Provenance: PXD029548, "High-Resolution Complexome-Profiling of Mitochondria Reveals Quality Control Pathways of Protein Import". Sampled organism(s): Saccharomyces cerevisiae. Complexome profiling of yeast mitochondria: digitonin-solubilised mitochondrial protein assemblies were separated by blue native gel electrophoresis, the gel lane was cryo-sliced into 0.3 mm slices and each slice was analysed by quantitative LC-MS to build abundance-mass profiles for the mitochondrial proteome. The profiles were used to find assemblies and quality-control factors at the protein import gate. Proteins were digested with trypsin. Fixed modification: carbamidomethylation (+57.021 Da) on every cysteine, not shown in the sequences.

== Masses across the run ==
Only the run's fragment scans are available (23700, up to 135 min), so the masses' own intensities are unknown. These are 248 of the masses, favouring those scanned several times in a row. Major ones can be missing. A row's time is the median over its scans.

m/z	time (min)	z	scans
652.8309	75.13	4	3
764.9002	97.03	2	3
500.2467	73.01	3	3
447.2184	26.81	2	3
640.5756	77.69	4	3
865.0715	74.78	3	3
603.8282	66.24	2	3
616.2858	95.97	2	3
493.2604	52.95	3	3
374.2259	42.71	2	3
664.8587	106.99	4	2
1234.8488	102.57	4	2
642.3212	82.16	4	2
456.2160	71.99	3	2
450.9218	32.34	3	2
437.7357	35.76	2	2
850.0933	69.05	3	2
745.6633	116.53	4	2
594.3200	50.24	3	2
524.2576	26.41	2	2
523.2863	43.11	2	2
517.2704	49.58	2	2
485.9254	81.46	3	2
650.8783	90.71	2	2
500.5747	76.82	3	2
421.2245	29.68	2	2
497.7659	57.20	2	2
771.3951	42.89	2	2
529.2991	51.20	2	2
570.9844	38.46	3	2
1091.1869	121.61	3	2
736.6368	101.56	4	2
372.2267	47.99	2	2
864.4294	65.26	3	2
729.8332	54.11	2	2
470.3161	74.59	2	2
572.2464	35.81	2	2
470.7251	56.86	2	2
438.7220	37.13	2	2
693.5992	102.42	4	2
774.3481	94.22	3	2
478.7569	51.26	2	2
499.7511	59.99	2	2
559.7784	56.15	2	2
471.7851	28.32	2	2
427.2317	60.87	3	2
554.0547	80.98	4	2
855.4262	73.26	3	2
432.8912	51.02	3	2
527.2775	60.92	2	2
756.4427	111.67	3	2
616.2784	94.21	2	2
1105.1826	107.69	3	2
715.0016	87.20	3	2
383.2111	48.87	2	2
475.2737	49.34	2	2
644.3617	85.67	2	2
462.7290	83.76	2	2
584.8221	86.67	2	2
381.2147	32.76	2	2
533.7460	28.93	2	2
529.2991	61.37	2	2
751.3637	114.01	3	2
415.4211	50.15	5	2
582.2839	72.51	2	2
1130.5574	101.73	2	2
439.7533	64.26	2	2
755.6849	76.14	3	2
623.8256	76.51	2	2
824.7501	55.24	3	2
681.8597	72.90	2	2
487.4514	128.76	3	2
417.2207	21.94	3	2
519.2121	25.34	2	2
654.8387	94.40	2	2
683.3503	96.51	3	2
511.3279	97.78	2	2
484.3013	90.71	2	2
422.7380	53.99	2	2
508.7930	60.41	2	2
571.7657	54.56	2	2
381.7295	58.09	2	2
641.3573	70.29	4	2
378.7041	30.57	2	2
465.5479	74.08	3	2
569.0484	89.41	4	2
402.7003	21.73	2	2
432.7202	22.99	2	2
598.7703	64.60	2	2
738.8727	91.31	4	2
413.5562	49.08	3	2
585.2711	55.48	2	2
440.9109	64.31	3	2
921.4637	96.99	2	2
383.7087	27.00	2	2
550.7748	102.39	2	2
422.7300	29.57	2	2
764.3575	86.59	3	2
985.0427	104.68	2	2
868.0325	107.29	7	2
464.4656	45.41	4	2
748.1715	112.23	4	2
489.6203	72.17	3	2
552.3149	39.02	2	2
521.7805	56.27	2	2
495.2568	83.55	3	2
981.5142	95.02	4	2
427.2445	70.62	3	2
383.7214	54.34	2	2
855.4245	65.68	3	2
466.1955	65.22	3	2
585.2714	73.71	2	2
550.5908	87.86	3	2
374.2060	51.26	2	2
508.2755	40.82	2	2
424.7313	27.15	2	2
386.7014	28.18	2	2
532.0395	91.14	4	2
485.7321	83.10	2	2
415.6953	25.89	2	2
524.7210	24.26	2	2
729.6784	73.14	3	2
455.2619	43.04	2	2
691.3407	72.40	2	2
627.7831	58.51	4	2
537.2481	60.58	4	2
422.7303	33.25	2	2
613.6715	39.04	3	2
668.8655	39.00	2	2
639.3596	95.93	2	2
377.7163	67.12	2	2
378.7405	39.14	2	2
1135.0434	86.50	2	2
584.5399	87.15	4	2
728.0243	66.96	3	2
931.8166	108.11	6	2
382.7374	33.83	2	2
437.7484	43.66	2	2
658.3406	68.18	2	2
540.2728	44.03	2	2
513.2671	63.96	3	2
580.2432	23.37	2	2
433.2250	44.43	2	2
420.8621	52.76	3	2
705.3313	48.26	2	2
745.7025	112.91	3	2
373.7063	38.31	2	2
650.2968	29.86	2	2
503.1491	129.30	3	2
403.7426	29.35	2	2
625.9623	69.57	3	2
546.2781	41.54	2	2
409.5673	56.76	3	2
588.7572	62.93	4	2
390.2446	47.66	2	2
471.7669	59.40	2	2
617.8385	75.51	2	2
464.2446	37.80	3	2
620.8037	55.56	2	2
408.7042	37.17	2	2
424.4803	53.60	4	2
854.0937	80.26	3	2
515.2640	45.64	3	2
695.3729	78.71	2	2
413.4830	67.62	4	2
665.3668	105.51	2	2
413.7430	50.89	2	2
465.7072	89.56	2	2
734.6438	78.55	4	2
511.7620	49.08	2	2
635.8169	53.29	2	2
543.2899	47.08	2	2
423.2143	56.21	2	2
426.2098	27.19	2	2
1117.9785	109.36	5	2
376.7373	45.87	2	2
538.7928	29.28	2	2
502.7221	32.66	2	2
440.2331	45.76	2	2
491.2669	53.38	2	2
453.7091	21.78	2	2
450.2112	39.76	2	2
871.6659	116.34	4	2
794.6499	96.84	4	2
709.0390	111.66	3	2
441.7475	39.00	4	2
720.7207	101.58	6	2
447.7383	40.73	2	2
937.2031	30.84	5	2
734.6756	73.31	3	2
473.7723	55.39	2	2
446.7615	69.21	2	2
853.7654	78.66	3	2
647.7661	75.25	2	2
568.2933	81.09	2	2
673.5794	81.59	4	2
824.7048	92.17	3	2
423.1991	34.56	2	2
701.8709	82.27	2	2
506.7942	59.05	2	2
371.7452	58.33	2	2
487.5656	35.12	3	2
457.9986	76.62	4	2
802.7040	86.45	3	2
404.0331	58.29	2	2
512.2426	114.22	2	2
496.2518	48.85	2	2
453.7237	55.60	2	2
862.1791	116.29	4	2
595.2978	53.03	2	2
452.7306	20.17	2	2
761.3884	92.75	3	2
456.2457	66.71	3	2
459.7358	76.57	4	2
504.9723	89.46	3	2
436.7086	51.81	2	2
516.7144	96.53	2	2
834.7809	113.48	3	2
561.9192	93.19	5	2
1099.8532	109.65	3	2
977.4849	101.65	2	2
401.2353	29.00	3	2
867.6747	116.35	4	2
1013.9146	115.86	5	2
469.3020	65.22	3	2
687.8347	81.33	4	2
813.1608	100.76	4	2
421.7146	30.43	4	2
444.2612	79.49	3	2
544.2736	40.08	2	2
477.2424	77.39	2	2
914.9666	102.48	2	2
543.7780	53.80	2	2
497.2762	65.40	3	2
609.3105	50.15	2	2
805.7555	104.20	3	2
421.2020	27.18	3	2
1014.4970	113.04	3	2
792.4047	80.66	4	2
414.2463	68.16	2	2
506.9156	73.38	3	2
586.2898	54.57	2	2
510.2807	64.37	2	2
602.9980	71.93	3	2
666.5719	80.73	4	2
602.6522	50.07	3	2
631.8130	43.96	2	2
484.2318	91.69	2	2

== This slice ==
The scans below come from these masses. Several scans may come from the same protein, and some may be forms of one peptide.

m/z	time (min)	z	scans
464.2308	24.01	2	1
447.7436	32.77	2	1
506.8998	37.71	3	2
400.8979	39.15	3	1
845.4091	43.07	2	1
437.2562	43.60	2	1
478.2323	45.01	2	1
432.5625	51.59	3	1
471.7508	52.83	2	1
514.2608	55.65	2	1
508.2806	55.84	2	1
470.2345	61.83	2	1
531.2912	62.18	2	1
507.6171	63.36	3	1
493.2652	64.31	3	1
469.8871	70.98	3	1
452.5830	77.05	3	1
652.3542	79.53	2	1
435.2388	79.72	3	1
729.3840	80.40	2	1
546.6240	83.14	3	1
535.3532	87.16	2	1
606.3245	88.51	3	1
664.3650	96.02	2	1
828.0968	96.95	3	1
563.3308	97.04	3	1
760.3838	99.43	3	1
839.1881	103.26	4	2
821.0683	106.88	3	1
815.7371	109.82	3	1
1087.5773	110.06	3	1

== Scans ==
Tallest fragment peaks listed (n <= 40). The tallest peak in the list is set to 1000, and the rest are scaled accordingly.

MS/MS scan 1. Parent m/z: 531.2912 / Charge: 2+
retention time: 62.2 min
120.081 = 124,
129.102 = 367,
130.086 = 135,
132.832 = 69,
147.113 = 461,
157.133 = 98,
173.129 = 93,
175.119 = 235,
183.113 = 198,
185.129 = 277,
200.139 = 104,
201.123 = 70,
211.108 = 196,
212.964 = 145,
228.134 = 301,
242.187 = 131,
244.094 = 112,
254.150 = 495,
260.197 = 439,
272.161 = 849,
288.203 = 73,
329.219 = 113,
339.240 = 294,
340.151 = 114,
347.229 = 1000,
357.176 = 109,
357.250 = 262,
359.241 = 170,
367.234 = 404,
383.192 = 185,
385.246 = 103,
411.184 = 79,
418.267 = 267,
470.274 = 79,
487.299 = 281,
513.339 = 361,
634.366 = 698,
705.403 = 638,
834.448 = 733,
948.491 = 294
Best candidate: LNEAFQAIR
Confidence in the match: 0.99
Source protein: ATP-dependent bile acid permease (YBT1, P32386)
Peak identities: 120.081: immonium F | 175.119: y1 | 200.139: a2 | 211.108: b2-17 | 228.134: b2 | 288.203: y2 | 340.151: b3-17 | 357.176: b3 | 359.241: y3 | 411.184: b4-17 | 470.274: y4-17 | 487.299: y4 | 634.366: y5 | 705.403: y6 | 834.448: y7 | 948.491: y8

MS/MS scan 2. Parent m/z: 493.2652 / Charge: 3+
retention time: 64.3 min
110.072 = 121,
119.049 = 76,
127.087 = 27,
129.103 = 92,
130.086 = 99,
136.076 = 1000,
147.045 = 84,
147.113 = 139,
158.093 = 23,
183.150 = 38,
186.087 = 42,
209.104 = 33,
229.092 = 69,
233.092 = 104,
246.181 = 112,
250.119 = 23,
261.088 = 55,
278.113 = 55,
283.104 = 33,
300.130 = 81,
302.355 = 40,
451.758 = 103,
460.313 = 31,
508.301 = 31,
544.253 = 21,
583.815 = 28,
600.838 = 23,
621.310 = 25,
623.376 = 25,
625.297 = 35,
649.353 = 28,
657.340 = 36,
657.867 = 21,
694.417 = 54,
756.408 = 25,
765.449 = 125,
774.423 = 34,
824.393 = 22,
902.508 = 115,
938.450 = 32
Best candidate: YNNAIHAAYTIVK
Confidence in the match: 0.99
Source protein: Succinate/fumarate mitochondrial transporter (SFC1, P33303)
Peak identities: 110.072: immonium H | 129.103: y1-18 | 130.086: y1-17 | 136.076: immonium Y | 147.113: y1 | 158.093: NA-28 internal | 186.087: NA internal | 209.104: HA internal | 229.092: NN internal | 246.181: y2 | 250.119: a2 | 261.088: b2-17 | 278.113: b2 | 300.130: NNA internal | 451.758: y8^2+ | 460.313: y4 | 508.301: y9^2+ | 600.838: y11^2+ | 623.376: y5 | 649.353: y12-17^2+ | 657.340: b12-18^2+ | 657.867: y12^2+ | 694.417: y6 | 765.449: y7 | 902.508: y8

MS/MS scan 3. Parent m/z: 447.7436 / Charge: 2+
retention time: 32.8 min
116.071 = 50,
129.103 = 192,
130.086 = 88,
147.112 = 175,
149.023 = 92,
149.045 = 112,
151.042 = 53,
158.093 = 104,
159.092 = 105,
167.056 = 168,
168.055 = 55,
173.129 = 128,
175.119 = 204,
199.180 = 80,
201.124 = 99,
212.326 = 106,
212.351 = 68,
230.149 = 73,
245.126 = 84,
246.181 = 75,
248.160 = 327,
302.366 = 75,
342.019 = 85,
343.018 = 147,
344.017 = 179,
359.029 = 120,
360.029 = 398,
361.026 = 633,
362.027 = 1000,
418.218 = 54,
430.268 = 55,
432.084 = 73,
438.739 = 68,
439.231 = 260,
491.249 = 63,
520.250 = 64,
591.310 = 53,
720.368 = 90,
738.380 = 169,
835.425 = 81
Best candidate: RFESISR
Confidence in the match: 0.98
Source protein: ATP-dependent bile acid permease (YBT1, P32386)
Peak identities: 158.093: y1-17 | 175.119: y1 | 245.126: y2-17 | 438.739: precursor-18^2+ | 439.231: precursor-17^2+ | 520.250: b4 | 591.310: y5 | 720.368: b6 | 738.380: y6

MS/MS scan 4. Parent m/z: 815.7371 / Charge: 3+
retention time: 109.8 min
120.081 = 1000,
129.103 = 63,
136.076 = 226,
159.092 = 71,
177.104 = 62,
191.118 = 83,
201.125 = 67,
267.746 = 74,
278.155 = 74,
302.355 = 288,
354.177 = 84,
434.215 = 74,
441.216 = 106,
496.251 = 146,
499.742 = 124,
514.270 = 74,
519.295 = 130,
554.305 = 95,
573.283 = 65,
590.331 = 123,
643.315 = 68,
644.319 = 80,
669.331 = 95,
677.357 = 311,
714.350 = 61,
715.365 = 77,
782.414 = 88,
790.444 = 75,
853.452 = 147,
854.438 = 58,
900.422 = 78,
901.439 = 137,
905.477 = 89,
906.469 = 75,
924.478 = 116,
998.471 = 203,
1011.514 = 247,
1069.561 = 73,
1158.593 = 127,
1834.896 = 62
Best candidate: AGPQAALM(ox)GGAGFAAFSAAIDLYMK
Confidence in the match: 0.99
Source protein: Mitochondrial import inner membrane translocase subunit TIM22 (TIM22, Q12328)
Peak identities: 120.081: immonium F | 129.103: y1-18 | 136.076: immonium Y | 278.155: y2 | 354.177: b4 | 441.216: y3 | 496.251: b6 | 554.305: y4 | 669.331: y5 | 715.365: y13-18^2+ | 782.414: y6 | 853.452: y7 | 906.469: y8-18 | 924.478: y8 | 998.471: b12 | 1011.514: y9 | 1158.593: y10

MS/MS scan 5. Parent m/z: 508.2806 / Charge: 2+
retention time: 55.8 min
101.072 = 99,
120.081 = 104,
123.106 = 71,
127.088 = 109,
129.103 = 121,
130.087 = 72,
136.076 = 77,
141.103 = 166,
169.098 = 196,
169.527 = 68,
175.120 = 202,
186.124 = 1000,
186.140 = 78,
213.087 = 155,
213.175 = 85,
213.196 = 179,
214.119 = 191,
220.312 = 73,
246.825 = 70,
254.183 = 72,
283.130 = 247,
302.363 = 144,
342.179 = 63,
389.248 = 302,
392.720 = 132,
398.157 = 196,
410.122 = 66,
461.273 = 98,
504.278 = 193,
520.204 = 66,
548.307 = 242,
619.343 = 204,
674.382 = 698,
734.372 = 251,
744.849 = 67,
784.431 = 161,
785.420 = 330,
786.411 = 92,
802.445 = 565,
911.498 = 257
Best candidate: NVQGIDLTR
Confidence in the match: 0.99
Source protein: Ubiquinone biosynthesis O-methyltransferase, mitochondrial (COQ3, P27680)
Peak identities: 101.072: immonium Q | 175.120: y1 | 186.124: a2 | 214.119: b2 | 342.179: b3 | 389.248: y3 | 392.720: y7-18^2+ | 504.278: y4 | 674.382: y6 | 784.431: y7-18 | 785.420: y7-17 | 802.445: y7

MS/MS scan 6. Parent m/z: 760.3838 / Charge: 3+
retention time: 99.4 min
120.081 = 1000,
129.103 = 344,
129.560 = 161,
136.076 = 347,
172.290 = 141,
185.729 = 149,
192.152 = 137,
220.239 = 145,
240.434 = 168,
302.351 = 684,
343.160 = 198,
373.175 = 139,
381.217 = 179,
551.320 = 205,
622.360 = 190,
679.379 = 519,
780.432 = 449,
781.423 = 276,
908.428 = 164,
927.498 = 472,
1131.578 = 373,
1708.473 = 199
Best candidate: AKNDIYN(deam)GVTAGFFTGAGLAYK
Confidence in the match: 0.75
Other candidates: AKN(deam)DIYNGVTAGFFTGAGLAYK, probability 0.15
Source protein: Mitochondrial import inner membrane translocase subunit TIM22 (TIM22, Q12328)
Peak identities (first sequence): 120.081: immonium F | 129.103: y1-18 | 136.076: immonium Y | 343.160: NDI internal | 373.175: N(deam)GVT internal | 381.217: y3 | 551.320: y5 | 622.360: y6 | 679.379: y7 | 780.432: y8 | 927.498: y9 | 1131.578: y11

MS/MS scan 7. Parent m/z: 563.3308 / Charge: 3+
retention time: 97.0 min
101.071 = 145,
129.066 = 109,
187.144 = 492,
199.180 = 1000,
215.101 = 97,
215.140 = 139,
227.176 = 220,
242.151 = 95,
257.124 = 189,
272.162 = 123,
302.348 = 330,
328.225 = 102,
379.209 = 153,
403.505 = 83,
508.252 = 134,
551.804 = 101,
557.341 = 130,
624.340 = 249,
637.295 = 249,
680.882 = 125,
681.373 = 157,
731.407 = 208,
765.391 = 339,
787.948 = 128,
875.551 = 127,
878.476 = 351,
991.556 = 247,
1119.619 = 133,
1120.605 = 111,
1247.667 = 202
Best candidate: IITIGAQLLKEEGFR
Confidence in the match: 0.99
Source protein: Succinate/fumarate mitochondrial transporter (SFC1, P33303)
Peak identities: 101.071: immonium Q | 129.066: GA internal | 187.144: IT-28 internal | 199.180: a2 | 215.140: IT internal | 227.176: b2 | 242.151: QL internal | 257.124: GAQ internal | 272.162: TIG internal | 328.225: b3 | 379.209: y3 | 508.252: y4 | 551.804: y9-17^2+ | 624.340: y11^2+ | 637.295: y5 | 680.882: y12^2+ | 731.407: y13^2+ | 765.391: y6 | 787.948: y14^2+ | 878.476: y7 | 991.556: y8 | 1119.619: y9 | 1247.667: y11

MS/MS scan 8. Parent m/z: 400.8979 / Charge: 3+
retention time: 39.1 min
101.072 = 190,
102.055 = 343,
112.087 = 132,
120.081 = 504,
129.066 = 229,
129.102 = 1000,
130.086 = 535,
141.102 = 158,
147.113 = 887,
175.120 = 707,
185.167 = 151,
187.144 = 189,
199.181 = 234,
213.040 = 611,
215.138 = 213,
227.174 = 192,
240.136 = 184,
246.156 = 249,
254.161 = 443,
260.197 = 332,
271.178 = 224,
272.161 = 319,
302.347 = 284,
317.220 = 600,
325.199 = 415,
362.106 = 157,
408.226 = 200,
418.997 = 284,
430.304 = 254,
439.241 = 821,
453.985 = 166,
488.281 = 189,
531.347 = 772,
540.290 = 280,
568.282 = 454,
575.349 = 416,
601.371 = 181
Best candidate: RPANETTIGLK via the M+1 peak
Confidence in the match: 0.99
Source protein: Protoporphyrinogen oxidase (HEM14, P40012)
Peak identities: 102.055: immonium E | 112.087: immonium R-17 | 129.102: y1-18 | 130.086: y1-17 | 147.113: y1 | 187.144: TI-28 internal | 215.138: TI internal | 254.161: b2 | 260.197: y2 | 272.161: TIG internal | 317.220: y3 | 325.199: b3 | 430.304: y4 | 439.241: b4 | 531.347: y5 | 540.290: a5 | 568.282: b5

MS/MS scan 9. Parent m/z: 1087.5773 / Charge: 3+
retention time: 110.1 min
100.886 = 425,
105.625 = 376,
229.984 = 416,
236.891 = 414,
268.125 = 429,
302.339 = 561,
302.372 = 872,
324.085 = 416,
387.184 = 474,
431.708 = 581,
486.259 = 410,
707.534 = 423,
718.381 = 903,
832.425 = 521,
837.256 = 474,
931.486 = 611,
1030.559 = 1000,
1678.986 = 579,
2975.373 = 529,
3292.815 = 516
Best candidate: ESGIVSTGNTFVAGVGAGITEAVLVVNPM(ox)EVVK
Confidence in the match: 0.60
Source protein: Succinate/fumarate mitochondrial transporter (SFC1, P33303), if the peptide is right
Peak identities: 387.184: b4 | 486.259: b5 | 718.381: y6 | 832.425: y7 | 931.486: y8 | 1030.559: y9

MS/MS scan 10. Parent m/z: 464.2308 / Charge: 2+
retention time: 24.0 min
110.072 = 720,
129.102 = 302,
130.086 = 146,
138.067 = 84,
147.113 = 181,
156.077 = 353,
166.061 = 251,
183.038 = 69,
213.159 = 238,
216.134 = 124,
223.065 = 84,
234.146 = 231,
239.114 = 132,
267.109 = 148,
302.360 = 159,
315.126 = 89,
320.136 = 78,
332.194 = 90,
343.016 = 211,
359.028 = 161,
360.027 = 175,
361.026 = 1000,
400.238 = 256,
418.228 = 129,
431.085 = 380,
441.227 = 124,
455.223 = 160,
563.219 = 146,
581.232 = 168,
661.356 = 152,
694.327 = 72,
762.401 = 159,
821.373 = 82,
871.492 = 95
Best candidate: (fo)-HTAENLSK
Confidence in the match: 0.85
Source protein: Mitochondrial metalloendopeptidase OMA1 (OMA1, P36163)
Peak identities: 110.072: immonium H | 129.102: y1-18 | 130.086: y1-17 | 138.067: a1 | 147.113: y1 | 166.061: b1 | 216.134: y2-18 | 234.146: y2 | 239.114: a2 | 267.109: b2 | 320.136: b3-18 | 455.223: precursor-18^2+ | 563.219: b5-18 | 581.232: b5 | 661.356: y6 | 762.401: y7

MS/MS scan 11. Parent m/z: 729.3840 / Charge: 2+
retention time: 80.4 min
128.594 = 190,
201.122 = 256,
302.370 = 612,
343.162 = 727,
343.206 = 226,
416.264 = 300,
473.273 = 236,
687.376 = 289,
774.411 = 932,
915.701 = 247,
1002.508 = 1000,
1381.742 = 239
Best candidate: IDNIDISGVDLQR
Confidence in the match: 0.90
Source protein: ATP-dependent bile acid permease (YBT1, P32386)
Peak identities: 201.122: a2 | 343.162: b3 | 416.264: y3 | 687.376: y6 | 774.411: y7 | 1002.508: y9

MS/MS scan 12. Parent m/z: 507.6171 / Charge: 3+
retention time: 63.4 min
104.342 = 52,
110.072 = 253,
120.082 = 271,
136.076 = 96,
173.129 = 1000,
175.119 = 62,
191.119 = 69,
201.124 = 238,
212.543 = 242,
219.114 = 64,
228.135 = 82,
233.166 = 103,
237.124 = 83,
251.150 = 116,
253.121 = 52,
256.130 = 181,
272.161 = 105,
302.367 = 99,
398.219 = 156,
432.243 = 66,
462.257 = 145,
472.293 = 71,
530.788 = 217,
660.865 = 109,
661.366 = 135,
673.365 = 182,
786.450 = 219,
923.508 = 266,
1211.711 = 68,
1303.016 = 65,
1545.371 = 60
Best candidate: SIFIHHINSPISR
Confidence in the match: 0.99
Source protein: ATP-dependent bile acid permease (YBT1, P32386)
Peak identities: 110.072: immonium H | 120.082: immonium F | 173.129: a2 | 175.119: y1 | 201.124: b2 | 228.135: y4-17^2+ | 251.150: IH internal | 398.219: FIH internal | 462.257: y8^2+ | 472.293: y4 | 530.788: y9^2+ | 660.865: y11^2+ | 661.366: y11^2+ isotope | 673.365: y6 | 786.450: y7 | 923.508: y8

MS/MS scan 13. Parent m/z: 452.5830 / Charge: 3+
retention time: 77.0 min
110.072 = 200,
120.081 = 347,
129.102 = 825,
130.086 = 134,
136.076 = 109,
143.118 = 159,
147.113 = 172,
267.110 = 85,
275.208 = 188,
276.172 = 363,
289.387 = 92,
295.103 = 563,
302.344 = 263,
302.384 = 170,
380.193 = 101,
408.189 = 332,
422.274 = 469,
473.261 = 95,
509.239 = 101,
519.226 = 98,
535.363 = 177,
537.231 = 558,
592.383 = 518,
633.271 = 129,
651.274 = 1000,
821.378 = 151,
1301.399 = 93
Best candidate: (fo)-EHLENLGIFKK
Confidence in the match: 0.90
Source protein: Succinate/fumarate mitochondrial transporter (SFC1, P33303)
Peak identities: 110.072: immonium H | 120.081: immonium F | 129.102: y1-18 | 130.086: y1-17 | 147.113: y1 | 267.110: a2 | 275.208: y2 | 276.172: FK internal | 295.103: b2 | 380.193: a3 | 408.189: b3 | 422.274: y3 | 509.239: a4 | 519.226: b4-18 | 535.363: y4 | 537.231: b4 | 592.383: y5 | 651.274: b5 | 821.378: b7

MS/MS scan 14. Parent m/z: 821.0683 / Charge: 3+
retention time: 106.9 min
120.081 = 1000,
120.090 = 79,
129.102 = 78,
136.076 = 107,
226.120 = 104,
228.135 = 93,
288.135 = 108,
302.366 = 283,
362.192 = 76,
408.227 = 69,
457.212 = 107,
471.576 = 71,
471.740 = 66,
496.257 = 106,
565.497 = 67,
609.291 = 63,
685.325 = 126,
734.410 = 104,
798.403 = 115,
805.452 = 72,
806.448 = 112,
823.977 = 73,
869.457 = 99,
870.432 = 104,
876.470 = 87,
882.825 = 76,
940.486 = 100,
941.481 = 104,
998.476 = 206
Against scan 4, this peptide measures about 15.99 Da heavier. Recurring here: that scan's b6 and b12. Moved by the same mass: that scan's y3 to 457.212, y5 to 685.325, y6 to 798.403, y7 to 869.457, y8 to 940.486.
Best candidate: AGPQAALM(ox)GGAGFAAFSAAIDLYM(ox)K
Confidence in the match: 0.90
Source protein: Mitochondrial import inner membrane translocase subunit TIM22 (TIM22, Q12328)
Peak identities: 120.081: immonium F | 129.102: y1-18 | 136.076: immonium Y | 226.120: b3 | 457.212: y3 | 496.257: b6 | 685.325: y5 | 734.410: y6-64 | 798.403: y6 | 805.452: y7-64 | 869.457: y7 | 940.486: y8 | 998.476: b12

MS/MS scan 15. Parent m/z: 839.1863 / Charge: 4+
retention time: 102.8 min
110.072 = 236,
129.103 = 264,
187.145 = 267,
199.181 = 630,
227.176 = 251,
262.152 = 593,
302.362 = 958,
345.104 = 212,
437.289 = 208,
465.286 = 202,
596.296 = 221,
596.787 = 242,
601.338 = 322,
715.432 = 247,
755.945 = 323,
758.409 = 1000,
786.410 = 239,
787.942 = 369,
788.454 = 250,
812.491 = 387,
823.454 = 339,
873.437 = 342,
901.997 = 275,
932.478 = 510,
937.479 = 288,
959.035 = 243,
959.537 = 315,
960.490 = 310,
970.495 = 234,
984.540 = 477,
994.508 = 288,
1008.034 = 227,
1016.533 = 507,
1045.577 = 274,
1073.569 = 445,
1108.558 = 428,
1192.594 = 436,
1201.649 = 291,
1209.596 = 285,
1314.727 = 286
Best candidate: IITHPNFNGNTLDNDIM(ox)LIKLSS(fo)PATLNSR
Confidence in the match: 0.50
Other candidates: IITHPNFNGNTLDNDIM(ox)LIKLSSPAT(fo)LNSR, probability 0.20; IITHPNFNGNTLDNDIM(ox)LIKLSSPATLNS(fo)R, probability 0.10
Source protein: Trypsin (P00761, Sus scrofa), a common contaminant, if the peptide is right
Peak identities (first sequence): 110.072: immonium H | 199.181: a2 | 227.176: b2 | 262.152: y2 | 345.104: DND internal | 437.289: a4 | 465.286: b4 | 596.296: b11-18^2+ | 596.787: b11-17^2+ | 601.338: y11^2+ | 758.409: y7 | 787.942: y14^2+ | 823.454: b7 | 873.437: y8 | 901.997: y16^2+ | 937.479: b8 | 960.490: y9 | 994.508: b9 | 1016.533: y18^2+ | 1073.569: y10 | 1108.558: b10 | 1192.594: b11-17 | 1201.649: y11 | 1209.596: b11 | 1314.727: y12

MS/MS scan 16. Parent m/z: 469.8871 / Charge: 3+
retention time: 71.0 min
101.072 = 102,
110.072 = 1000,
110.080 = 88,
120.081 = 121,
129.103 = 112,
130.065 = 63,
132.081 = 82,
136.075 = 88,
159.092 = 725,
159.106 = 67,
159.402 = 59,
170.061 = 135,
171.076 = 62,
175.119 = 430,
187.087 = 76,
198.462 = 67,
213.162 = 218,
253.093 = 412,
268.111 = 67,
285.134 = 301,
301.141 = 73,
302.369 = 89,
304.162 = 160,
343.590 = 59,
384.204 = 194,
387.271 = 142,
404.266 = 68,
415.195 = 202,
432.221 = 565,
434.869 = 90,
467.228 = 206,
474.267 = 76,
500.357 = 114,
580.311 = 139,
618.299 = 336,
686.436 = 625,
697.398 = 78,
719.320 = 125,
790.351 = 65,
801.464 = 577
Best candidate: FHVGYDAWQER
Confidence in the match: 0.99
Source protein: Protoporphyrinogen oxidase (HEM14, P40012)
Peak identities: 101.072: immonium Q | 110.072: immonium H | 120.081: immonium F | 136.075: immonium Y | 159.092: immonium W | 175.119: y1 | 285.134: b2 | 301.141: y4-17^2+ | 304.162: y2 | 384.204: b3 | 415.195: y3-17 | 432.221: y3 | 618.299: y4 | 719.320: b6 | 790.351: b7
Looks chimeric with: HDWIVLR (2+), giving 253.093: b2 | 387.271: y3 | 500.357: y4 | 686.436: y5 | 801.464: y6

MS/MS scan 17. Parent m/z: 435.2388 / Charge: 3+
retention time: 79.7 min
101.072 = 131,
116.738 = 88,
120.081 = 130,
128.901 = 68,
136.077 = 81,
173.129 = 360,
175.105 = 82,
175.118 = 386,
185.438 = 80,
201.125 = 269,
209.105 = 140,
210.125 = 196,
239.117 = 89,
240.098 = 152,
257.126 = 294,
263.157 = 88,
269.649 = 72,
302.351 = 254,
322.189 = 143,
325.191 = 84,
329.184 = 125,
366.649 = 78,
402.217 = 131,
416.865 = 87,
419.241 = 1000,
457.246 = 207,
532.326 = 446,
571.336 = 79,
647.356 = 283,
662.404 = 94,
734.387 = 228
Best candidate: TVQQISDLPFR
Confidence in the match: 0.99
Source protein: Mitochondrial import inner membrane translocase subunit TIM22 (TIM22, Q12328)
Peak identities: 101.072: immonium Q | 120.081: immonium F | 173.129: a2 | 175.118: y1 | 201.125: b2 | 210.125: y3^2+ | 257.126: QQ internal | 322.189: y2 | 329.184: b3 | 402.217: y3-17 | 419.241: y3 | 457.246: b4 | 532.326: y4 | 647.356: y5 | 734.387: y6

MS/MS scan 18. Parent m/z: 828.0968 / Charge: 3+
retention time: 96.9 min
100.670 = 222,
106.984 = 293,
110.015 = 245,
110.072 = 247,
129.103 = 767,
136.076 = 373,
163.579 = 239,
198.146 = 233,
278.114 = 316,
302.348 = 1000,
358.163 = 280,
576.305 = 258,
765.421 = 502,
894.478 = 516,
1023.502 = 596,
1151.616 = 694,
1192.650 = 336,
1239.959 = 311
Best candidate: YNNAIHAAYTIVKEEGVSALYR
Confidence in the match: 0.60
Source protein: Succinate/fumarate mitochondrial transporter (SFC1, P33303), if the peptide is right
Peak identities: 110.072: immonium H | 136.076: immonium Y | 278.114: b2 | 576.305: y10^2+ | 765.421: y7 | 894.478: y8 | 1023.502: y9 | 1151.616: y10

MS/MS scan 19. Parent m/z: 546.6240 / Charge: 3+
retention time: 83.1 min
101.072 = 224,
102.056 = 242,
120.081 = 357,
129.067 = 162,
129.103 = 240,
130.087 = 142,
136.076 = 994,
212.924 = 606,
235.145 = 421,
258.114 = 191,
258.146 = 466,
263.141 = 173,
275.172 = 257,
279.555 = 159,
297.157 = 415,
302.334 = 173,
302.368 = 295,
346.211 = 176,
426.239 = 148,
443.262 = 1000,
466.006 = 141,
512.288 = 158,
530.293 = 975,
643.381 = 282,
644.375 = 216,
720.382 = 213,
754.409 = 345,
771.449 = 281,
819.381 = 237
Best candidate: VYTGFGLEQISPAQK
Confidence in the match: 0.99
Source protein: Mitochondrial import inner membrane translocase subunit TIM22 (TIM22, Q12328)
Peak identities: 101.072: immonium Q | 102.056: immonium E | 120.081: immonium F | 129.103: y1-18 | 130.087: y1-17 | 136.076: immonium Y | 235.145: a2 | 258.146: y2-17 | 263.141: b2 | 275.172: y2 | 297.157: PAQ internal | 346.211: y3 | 426.239: y4-17 | 443.262: y4 | 512.288: y5-18 | 530.293: y5 | 643.381: y6 | 720.382: b7-18 | 754.409: y7-17 | 771.449: y7

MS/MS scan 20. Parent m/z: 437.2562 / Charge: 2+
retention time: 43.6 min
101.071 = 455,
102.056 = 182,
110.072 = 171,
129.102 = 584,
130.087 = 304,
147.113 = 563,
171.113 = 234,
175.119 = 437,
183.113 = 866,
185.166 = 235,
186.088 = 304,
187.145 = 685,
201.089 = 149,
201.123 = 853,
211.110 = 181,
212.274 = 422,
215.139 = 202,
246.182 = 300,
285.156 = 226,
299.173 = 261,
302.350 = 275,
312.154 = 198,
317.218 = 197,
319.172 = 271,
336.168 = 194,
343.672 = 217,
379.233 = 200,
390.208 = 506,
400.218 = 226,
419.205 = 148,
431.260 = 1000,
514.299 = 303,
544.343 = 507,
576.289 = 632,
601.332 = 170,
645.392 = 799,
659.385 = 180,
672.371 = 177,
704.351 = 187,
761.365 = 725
Best candidate: EVTINAVK
Confidence in the match: 0.99
Source protein: Protoporphyrinogen oxidase (HEM14, P40012)
Peak identities: 102.056: a1 | 129.102: y1-18 | 130.087: y1-17 | 147.113: y1 | 201.123: a2 | 211.110: b2-18 | 246.182: y2 | 285.156: NAV internal | 299.173: INA internal | 312.154: b3-18 | 317.218: y3 | 400.218: TINA internal | 431.260: y4 | 544.343: y5 | 645.392: y6

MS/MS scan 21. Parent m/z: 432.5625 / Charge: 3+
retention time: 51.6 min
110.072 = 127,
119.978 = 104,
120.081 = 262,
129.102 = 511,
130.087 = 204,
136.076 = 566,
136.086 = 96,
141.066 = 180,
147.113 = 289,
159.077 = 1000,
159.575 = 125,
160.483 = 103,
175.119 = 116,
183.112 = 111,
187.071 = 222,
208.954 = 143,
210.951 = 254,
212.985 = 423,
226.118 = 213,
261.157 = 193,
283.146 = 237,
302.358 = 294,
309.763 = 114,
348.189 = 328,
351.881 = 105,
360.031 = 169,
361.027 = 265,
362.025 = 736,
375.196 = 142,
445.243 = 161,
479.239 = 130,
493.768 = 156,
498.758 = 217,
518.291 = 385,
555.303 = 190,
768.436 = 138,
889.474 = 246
Best candidate: DALNNHLGISNK
Confidence in the match: 0.99
Source protein: Protoporphyrinogen oxidase (HEM14, P40012)
Peak identities: 110.072: immonium H | 129.102: y1-18 | 130.087: y1-17 | 147.113: y1 | 159.077: a2 | 187.071: b2 | 261.157: y2 | 348.189: y3 | 479.239: LNNH internal | 498.758: y9^2+ | 518.291: y5 | 555.303: y10^2+ | 768.436: y7

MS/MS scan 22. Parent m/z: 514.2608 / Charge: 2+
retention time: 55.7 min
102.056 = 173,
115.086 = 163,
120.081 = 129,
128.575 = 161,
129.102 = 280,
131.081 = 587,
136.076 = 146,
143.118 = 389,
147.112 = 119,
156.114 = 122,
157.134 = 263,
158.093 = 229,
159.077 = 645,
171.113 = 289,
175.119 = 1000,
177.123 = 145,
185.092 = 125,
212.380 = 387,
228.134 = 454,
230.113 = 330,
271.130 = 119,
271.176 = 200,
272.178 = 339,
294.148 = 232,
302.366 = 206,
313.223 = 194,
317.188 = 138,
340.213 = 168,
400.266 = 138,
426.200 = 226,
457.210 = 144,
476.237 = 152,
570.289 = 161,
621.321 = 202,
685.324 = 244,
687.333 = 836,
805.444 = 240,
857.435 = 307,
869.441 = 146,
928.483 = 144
Relative to scan 14, the neutral mass is about 1433.68 Da lighter. Recurring here: scan 14's y3, y5 and y7.
Best candidate: SAAIDLYM(ox)K
Confidence in the match: 0.99
Source protein: Mitochondrial import inner membrane translocase subunit TIM22 (TIM22, Q12328)
Peak identities: 129.102: y1-18 | 131.081: a2 | 136.076: immonium Y | 147.112: y1 | 159.077: b2 | 230.113: b3 | 294.148: y2 | 457.210: y3 | 570.289: y4 | 621.321: y5-64 | 685.324: y5 | 805.444: y7-64 | 869.441: y7

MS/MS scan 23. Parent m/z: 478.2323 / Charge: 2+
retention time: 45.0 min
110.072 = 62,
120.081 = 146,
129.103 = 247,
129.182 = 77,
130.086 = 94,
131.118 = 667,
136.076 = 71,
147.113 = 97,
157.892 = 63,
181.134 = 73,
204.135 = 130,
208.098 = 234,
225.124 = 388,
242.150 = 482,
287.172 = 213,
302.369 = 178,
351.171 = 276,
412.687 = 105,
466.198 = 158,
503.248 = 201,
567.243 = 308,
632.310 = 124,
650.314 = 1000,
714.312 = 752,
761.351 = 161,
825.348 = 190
Best candidate: LQFTDM(ox)GK
Confidence in the match: 0.99
Source protein: Mitochondrial import inner membrane translocase subunit TIM22 (TIM22, Q12328)
Peak identities: 120.081: immonium F | 129.103: y1-18 | 130.086: y1-17 | 147.113: y1 | 204.135: y2 | 225.124: b2-17 | 242.150: b2 | 287.172: y3-64 | 351.171: y3 | 412.687: y7-18^2+ | 466.198: y4 | 503.248: y5-64 | 567.243: y5 | 650.314: y6-64 | 714.312: y6 | 825.348: y7-17

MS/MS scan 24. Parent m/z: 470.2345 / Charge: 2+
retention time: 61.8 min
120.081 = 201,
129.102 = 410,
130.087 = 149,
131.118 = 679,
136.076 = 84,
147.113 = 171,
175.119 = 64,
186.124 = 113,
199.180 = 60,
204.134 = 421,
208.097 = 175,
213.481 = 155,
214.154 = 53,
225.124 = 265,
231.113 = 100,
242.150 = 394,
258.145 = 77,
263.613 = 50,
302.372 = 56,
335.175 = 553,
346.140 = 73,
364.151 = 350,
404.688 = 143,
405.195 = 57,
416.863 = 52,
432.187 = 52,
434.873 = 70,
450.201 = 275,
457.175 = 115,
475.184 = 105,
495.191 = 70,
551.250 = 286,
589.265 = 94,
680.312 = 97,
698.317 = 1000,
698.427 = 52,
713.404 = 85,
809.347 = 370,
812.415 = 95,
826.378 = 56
Compared with scan 23, this peptide measures about 16.00 Da lighter. Recurring here: scan 23's b2, y1 and y2. Moved by the same mass: that scan's y3 to 335.175, y4 to 450.201, y5 to 551.250, y6 to 698.317.
Best candidate: LQFTDMGK
Confidence in the match: 0.99
Source protein: Mitochondrial import inner membrane translocase subunit TIM22 (TIM22, Q12328)
Peak identities: 120.081: immonium F | 129.102: y1-18 | 130.087: y1-17 | 147.113: y1 | 186.124: y2-18 | 204.134: y2 | 214.154: a2 | 225.124: b2-17 | 242.150: b2 | 335.175: y3 | 346.140: FTD-18 internal | 364.151: FTD internal | 404.688: y7-18^2+ | 432.187: y4-18 | 450.201: y4 | 495.191: FTDM internal | 551.250: y5 | 680.312: y6-18 | 698.317: y6 | 809.347: y7-17 | 826.378: y7

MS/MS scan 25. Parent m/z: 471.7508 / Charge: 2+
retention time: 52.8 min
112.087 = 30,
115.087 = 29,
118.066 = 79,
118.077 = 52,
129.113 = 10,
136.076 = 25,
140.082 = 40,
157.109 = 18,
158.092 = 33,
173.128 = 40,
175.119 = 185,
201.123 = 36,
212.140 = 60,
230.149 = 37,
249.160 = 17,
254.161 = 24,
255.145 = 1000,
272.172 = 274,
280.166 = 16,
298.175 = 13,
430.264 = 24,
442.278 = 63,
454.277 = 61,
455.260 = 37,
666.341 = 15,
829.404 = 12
Best candidate: IYYNELK
Confidence in the match: 0.90
Source protein: Protoporphyrinogen oxidase (HEM14, P40012)
Peak identities: 136.076: immonium Y | 249.160: a2 | 666.341: y5 | 829.404: y6

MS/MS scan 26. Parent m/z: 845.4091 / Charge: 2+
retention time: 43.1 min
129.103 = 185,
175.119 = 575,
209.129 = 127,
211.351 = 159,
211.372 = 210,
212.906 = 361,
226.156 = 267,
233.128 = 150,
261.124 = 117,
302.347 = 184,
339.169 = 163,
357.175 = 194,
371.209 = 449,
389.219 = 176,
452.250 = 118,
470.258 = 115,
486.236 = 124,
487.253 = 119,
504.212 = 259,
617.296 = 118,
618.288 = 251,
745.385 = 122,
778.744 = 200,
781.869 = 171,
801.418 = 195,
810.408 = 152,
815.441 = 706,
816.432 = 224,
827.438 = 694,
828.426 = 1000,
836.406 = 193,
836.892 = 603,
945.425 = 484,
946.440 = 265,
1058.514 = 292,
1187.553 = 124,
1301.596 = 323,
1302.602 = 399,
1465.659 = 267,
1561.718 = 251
Best candidate: KPYNELTPEEQGER
Confidence in the match: 0.99
Source protein: Mitochondrial import inner membrane translocase subunit TIM22 (TIM22, Q12328)
Peak identities: 175.119: y1 | 209.129: b2-17 | 226.156: b2 | 233.128: PY-28 internal | 261.124: PY internal | 339.169: NEL-18 internal | 357.175: NEL internal | 371.209: b3-18 | 389.219: b3 | 486.236: b4-17 | 504.212: PYNE internal | 617.296: PYNEL internal | 618.288: y5 | 745.385: b6 | 828.426: b7-18 | 836.406: precursor-18^2+ | 836.892: precursor-17^2+ | 945.425: y8 | 1058.514: y9 | 1187.553: y10 | 1301.596: y11 | 1302.602: y11 isotope | 1561.718: y13

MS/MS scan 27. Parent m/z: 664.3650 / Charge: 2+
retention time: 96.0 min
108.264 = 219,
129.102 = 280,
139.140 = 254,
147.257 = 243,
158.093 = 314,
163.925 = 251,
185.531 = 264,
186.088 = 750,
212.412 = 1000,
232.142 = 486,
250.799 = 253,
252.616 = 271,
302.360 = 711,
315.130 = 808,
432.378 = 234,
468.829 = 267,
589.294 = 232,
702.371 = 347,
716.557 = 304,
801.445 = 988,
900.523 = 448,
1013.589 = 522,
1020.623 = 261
Best candidate: NAELVVLLEDGR
Confidence in the match: 0.99
Source protein: ATP-dependent bile acid permease (YBT1, P32386)
Peak identities: 158.093: a2 | 186.088: b2 | 232.142: y2 | 315.130: b3 | 589.294: y5 | 702.371: y6 | 801.445: y7 | 900.523: y8 | 1013.589: y9

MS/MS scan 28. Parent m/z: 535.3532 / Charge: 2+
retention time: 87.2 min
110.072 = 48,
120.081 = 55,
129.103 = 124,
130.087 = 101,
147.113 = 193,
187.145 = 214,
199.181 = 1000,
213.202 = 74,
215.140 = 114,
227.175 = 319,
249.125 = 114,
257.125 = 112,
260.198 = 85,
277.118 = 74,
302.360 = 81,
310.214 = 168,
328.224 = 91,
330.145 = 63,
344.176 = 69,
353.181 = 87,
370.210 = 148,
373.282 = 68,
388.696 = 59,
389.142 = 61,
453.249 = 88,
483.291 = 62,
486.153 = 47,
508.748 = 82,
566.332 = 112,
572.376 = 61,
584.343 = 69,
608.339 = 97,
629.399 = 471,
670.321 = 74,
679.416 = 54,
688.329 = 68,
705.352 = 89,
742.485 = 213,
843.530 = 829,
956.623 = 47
Against scan 7, this peptide measures about 618.28 Da lighter. Recurring here: that scan's b2 and b3. Moved by the same mass: that scan's y6 to 147.113 (y1 here), y7 to 260.198 (y2 here), y8 to 373.282 (y3 here), y11 to 629.399 (y6 here).
Best candidate: IITIGAQLLK
Confidence in the match: 0.99
Source protein: Succinate/fumarate mitochondrial transporter (SFC1, P33303)
Peak identities: 129.103: y1-18 | 130.087: y1-17 | 147.113: y1 | 187.145: IT-28 internal | 199.181: a2 | 215.140: IT internal | 227.175: b2 | 257.125: GAQ internal | 260.198: y2 | 310.214: b3-18 | 328.224: b3 | 370.210: IGAQ internal | 373.282: y3 | 572.376: y5 | 629.399: y6 | 679.416: b7-18 | 742.485: y7 | 843.530: y8 | 956.623: y9

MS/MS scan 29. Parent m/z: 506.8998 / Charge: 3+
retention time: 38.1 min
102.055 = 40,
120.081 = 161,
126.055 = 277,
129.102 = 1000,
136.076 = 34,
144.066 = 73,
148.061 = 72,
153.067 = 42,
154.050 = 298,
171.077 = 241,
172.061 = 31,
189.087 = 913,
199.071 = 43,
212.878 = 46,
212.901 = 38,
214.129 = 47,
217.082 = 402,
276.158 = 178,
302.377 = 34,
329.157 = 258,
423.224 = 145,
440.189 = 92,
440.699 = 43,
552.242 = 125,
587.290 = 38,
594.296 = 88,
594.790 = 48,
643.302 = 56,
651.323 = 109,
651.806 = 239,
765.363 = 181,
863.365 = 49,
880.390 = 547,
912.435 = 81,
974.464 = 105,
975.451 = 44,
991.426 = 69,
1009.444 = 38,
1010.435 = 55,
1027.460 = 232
Best candidate: SEDGRPPQNDFKE
Confidence in the match: 0.99
Source protein: Mitochondrial import inner membrane translocase subunit TIM22 (TIM22, Q12328)
Peak identities: 102.055: immonium E | 120.081: immonium F | 148.061: y1 | 189.087: a2 | 199.071: b2-18 | 217.082: b2 | 276.158: y2 | 329.157: DGR internal | 423.224: y3 | 552.242: PPQND internal | 594.296: y10^2+ | 643.302: y11-17^2+ | 651.806: y11^2+ | 974.464: y8

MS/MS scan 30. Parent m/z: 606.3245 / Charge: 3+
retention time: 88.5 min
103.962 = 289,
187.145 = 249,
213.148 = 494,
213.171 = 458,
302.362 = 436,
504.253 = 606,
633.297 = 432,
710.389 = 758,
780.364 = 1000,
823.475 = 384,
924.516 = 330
Best candidate: LRPDVEITLFESQNR
Confidence in the match: 0.90
Source protein: Protoporphyrinogen oxidase (HEM14, P40012)
Peak identities: 504.253: y4 | 633.297: y5 | 710.389: b6 | 780.364: y6 | 823.475: b7 | 924.516: b8

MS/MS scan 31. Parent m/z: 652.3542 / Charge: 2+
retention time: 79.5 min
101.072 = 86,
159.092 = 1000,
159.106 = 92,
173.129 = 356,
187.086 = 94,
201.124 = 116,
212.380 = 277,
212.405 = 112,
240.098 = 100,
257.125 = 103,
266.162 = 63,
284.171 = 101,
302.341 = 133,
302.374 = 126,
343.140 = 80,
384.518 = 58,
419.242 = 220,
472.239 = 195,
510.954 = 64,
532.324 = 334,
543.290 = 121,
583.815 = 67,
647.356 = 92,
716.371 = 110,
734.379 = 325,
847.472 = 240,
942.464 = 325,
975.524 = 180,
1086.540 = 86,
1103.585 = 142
The same neutral mass as scan 17, in a different charge state and at about the same time. Shared peaks include that scan's b2, y3, y4, y5 and y6.
Best candidate: TVQQISDLPFR
Confidence in the match: 0.99
Source protein: Mitochondrial import inner membrane translocase subunit TIM22 (TIM22, Q12328)
Peak identities: 101.072: immonium Q | 173.129: a2 | 201.124: b2 | 257.125: QQ internal | 419.242: y3 | 532.324: y4 | 543.290: y9-18^2+ | 647.356: y5 | 716.371: y6-18 | 734.379: y6 | 847.472: y7 | 975.524: y8 | 1086.540: y9-17 | 1103.585: y9

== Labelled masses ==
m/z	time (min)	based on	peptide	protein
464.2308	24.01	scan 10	(fo)-HTAENLSK	OMA1
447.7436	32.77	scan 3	RFESISR	YBT1
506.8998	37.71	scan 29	SEDGRPPQNDFKE	TIM22
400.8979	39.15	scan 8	RPANETTIGLK via the M+1 peak	HEM14
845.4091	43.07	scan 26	KPYNELTPEEQGER	TIM22
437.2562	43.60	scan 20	EVTINAVK	HEM14
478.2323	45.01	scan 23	LQFTDM(ox)GK	TIM22
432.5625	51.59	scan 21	DALNNHLGISNK	HEM14
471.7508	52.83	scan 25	IYYNELK	HEM14
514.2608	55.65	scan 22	SAAIDLYM(ox)K	TIM22
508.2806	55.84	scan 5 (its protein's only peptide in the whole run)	NVQGIDLTR	COQ3 (rests on one peptide)
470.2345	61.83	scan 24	LQFTDMGK	TIM22
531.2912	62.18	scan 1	LNEAFQAIR	YBT1
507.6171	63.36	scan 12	SIFIHHINSPISR	YBT1
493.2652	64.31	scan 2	YNNAIHAAYTIVK	SFC1
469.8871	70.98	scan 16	FHVGYDAWQER	HEM14
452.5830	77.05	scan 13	(fo)-EHLENLGIFKK	SFC1
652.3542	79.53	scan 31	TVQQISDLPFR	TIM22
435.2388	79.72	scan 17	TVQQISDLPFR	TIM22
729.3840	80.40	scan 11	IDNIDISGVDLQR	YBT1
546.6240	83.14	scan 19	VYTGFGLEQISPAQK	TIM22
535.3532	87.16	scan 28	IITIGAQLLK	SFC1
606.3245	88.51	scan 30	LRPDVEITLFESQNR	HEM14
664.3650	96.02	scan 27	NAELVVLLEDGR	YBT1
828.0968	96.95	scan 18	YNNAIHAAYTIVKEEGVSALYR (uncertain)	SFC1, if the peptide is right
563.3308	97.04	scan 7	IITIGAQLLKEEGFR	SFC1
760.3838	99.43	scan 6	AKNDIYN(deam)GVTAGFFTGAGLAYK (uncertain)	TIM22
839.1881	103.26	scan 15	IITHPNFNGNTLDNDIM(ox)LIKLSS(fo)PATLNSR (uncertain)	Trypsin (P00761) of Sus scrofa, a contaminant, if the peptide is right
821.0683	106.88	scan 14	AGPQAALM(ox)GGAGFAAFSAAIDLYM(ox)K	TIM22
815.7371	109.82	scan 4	AGPQAALM(ox)GGAGFAAFSAAIDLYMK	TIM22
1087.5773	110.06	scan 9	ESGIVSTGNTFVAGVGAGITEAVLVVNPM(ox)EVVK (uncertain)	SFC1, if the peptide is right

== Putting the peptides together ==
- Scans 1, 3, 11, 12 and 27: 5 peptides of ATP-dependent bile acid permease (YBT1, P32386). These scans cover residues 228-240, 560-568, 901-912, 1231-1237 and 1441-1453 of its 1661 residues.
- Scans 2, 7, 13 and 28: 4 peptides of Succinate/fumarate mitochondrial transporter (SFC1, P33303). These scans cover residues 155-167, 259-273 and 302-312 of its 322 residues. Scans 9 and 18 may belong here too.
- Scans 4, 6, 14, 17, 19, 22, 23, 24, 26, 29 and 31: 8 peptides of Mitochondrial import inner membrane translocase subunit TIM22 (TIM22, Q12328). These scans cover residues 2-30, 98-108, 113-120 and 148-207 of its 207 residues.
- Scans 8, 16, 20, 21, 25 and 30: 6 peptides of Protoporphyrinogen oxidase (HEM14, P40012). These scans cover residues 33-47, 204-210, 306-316, 449-468 and 487-497 of its 539 residues.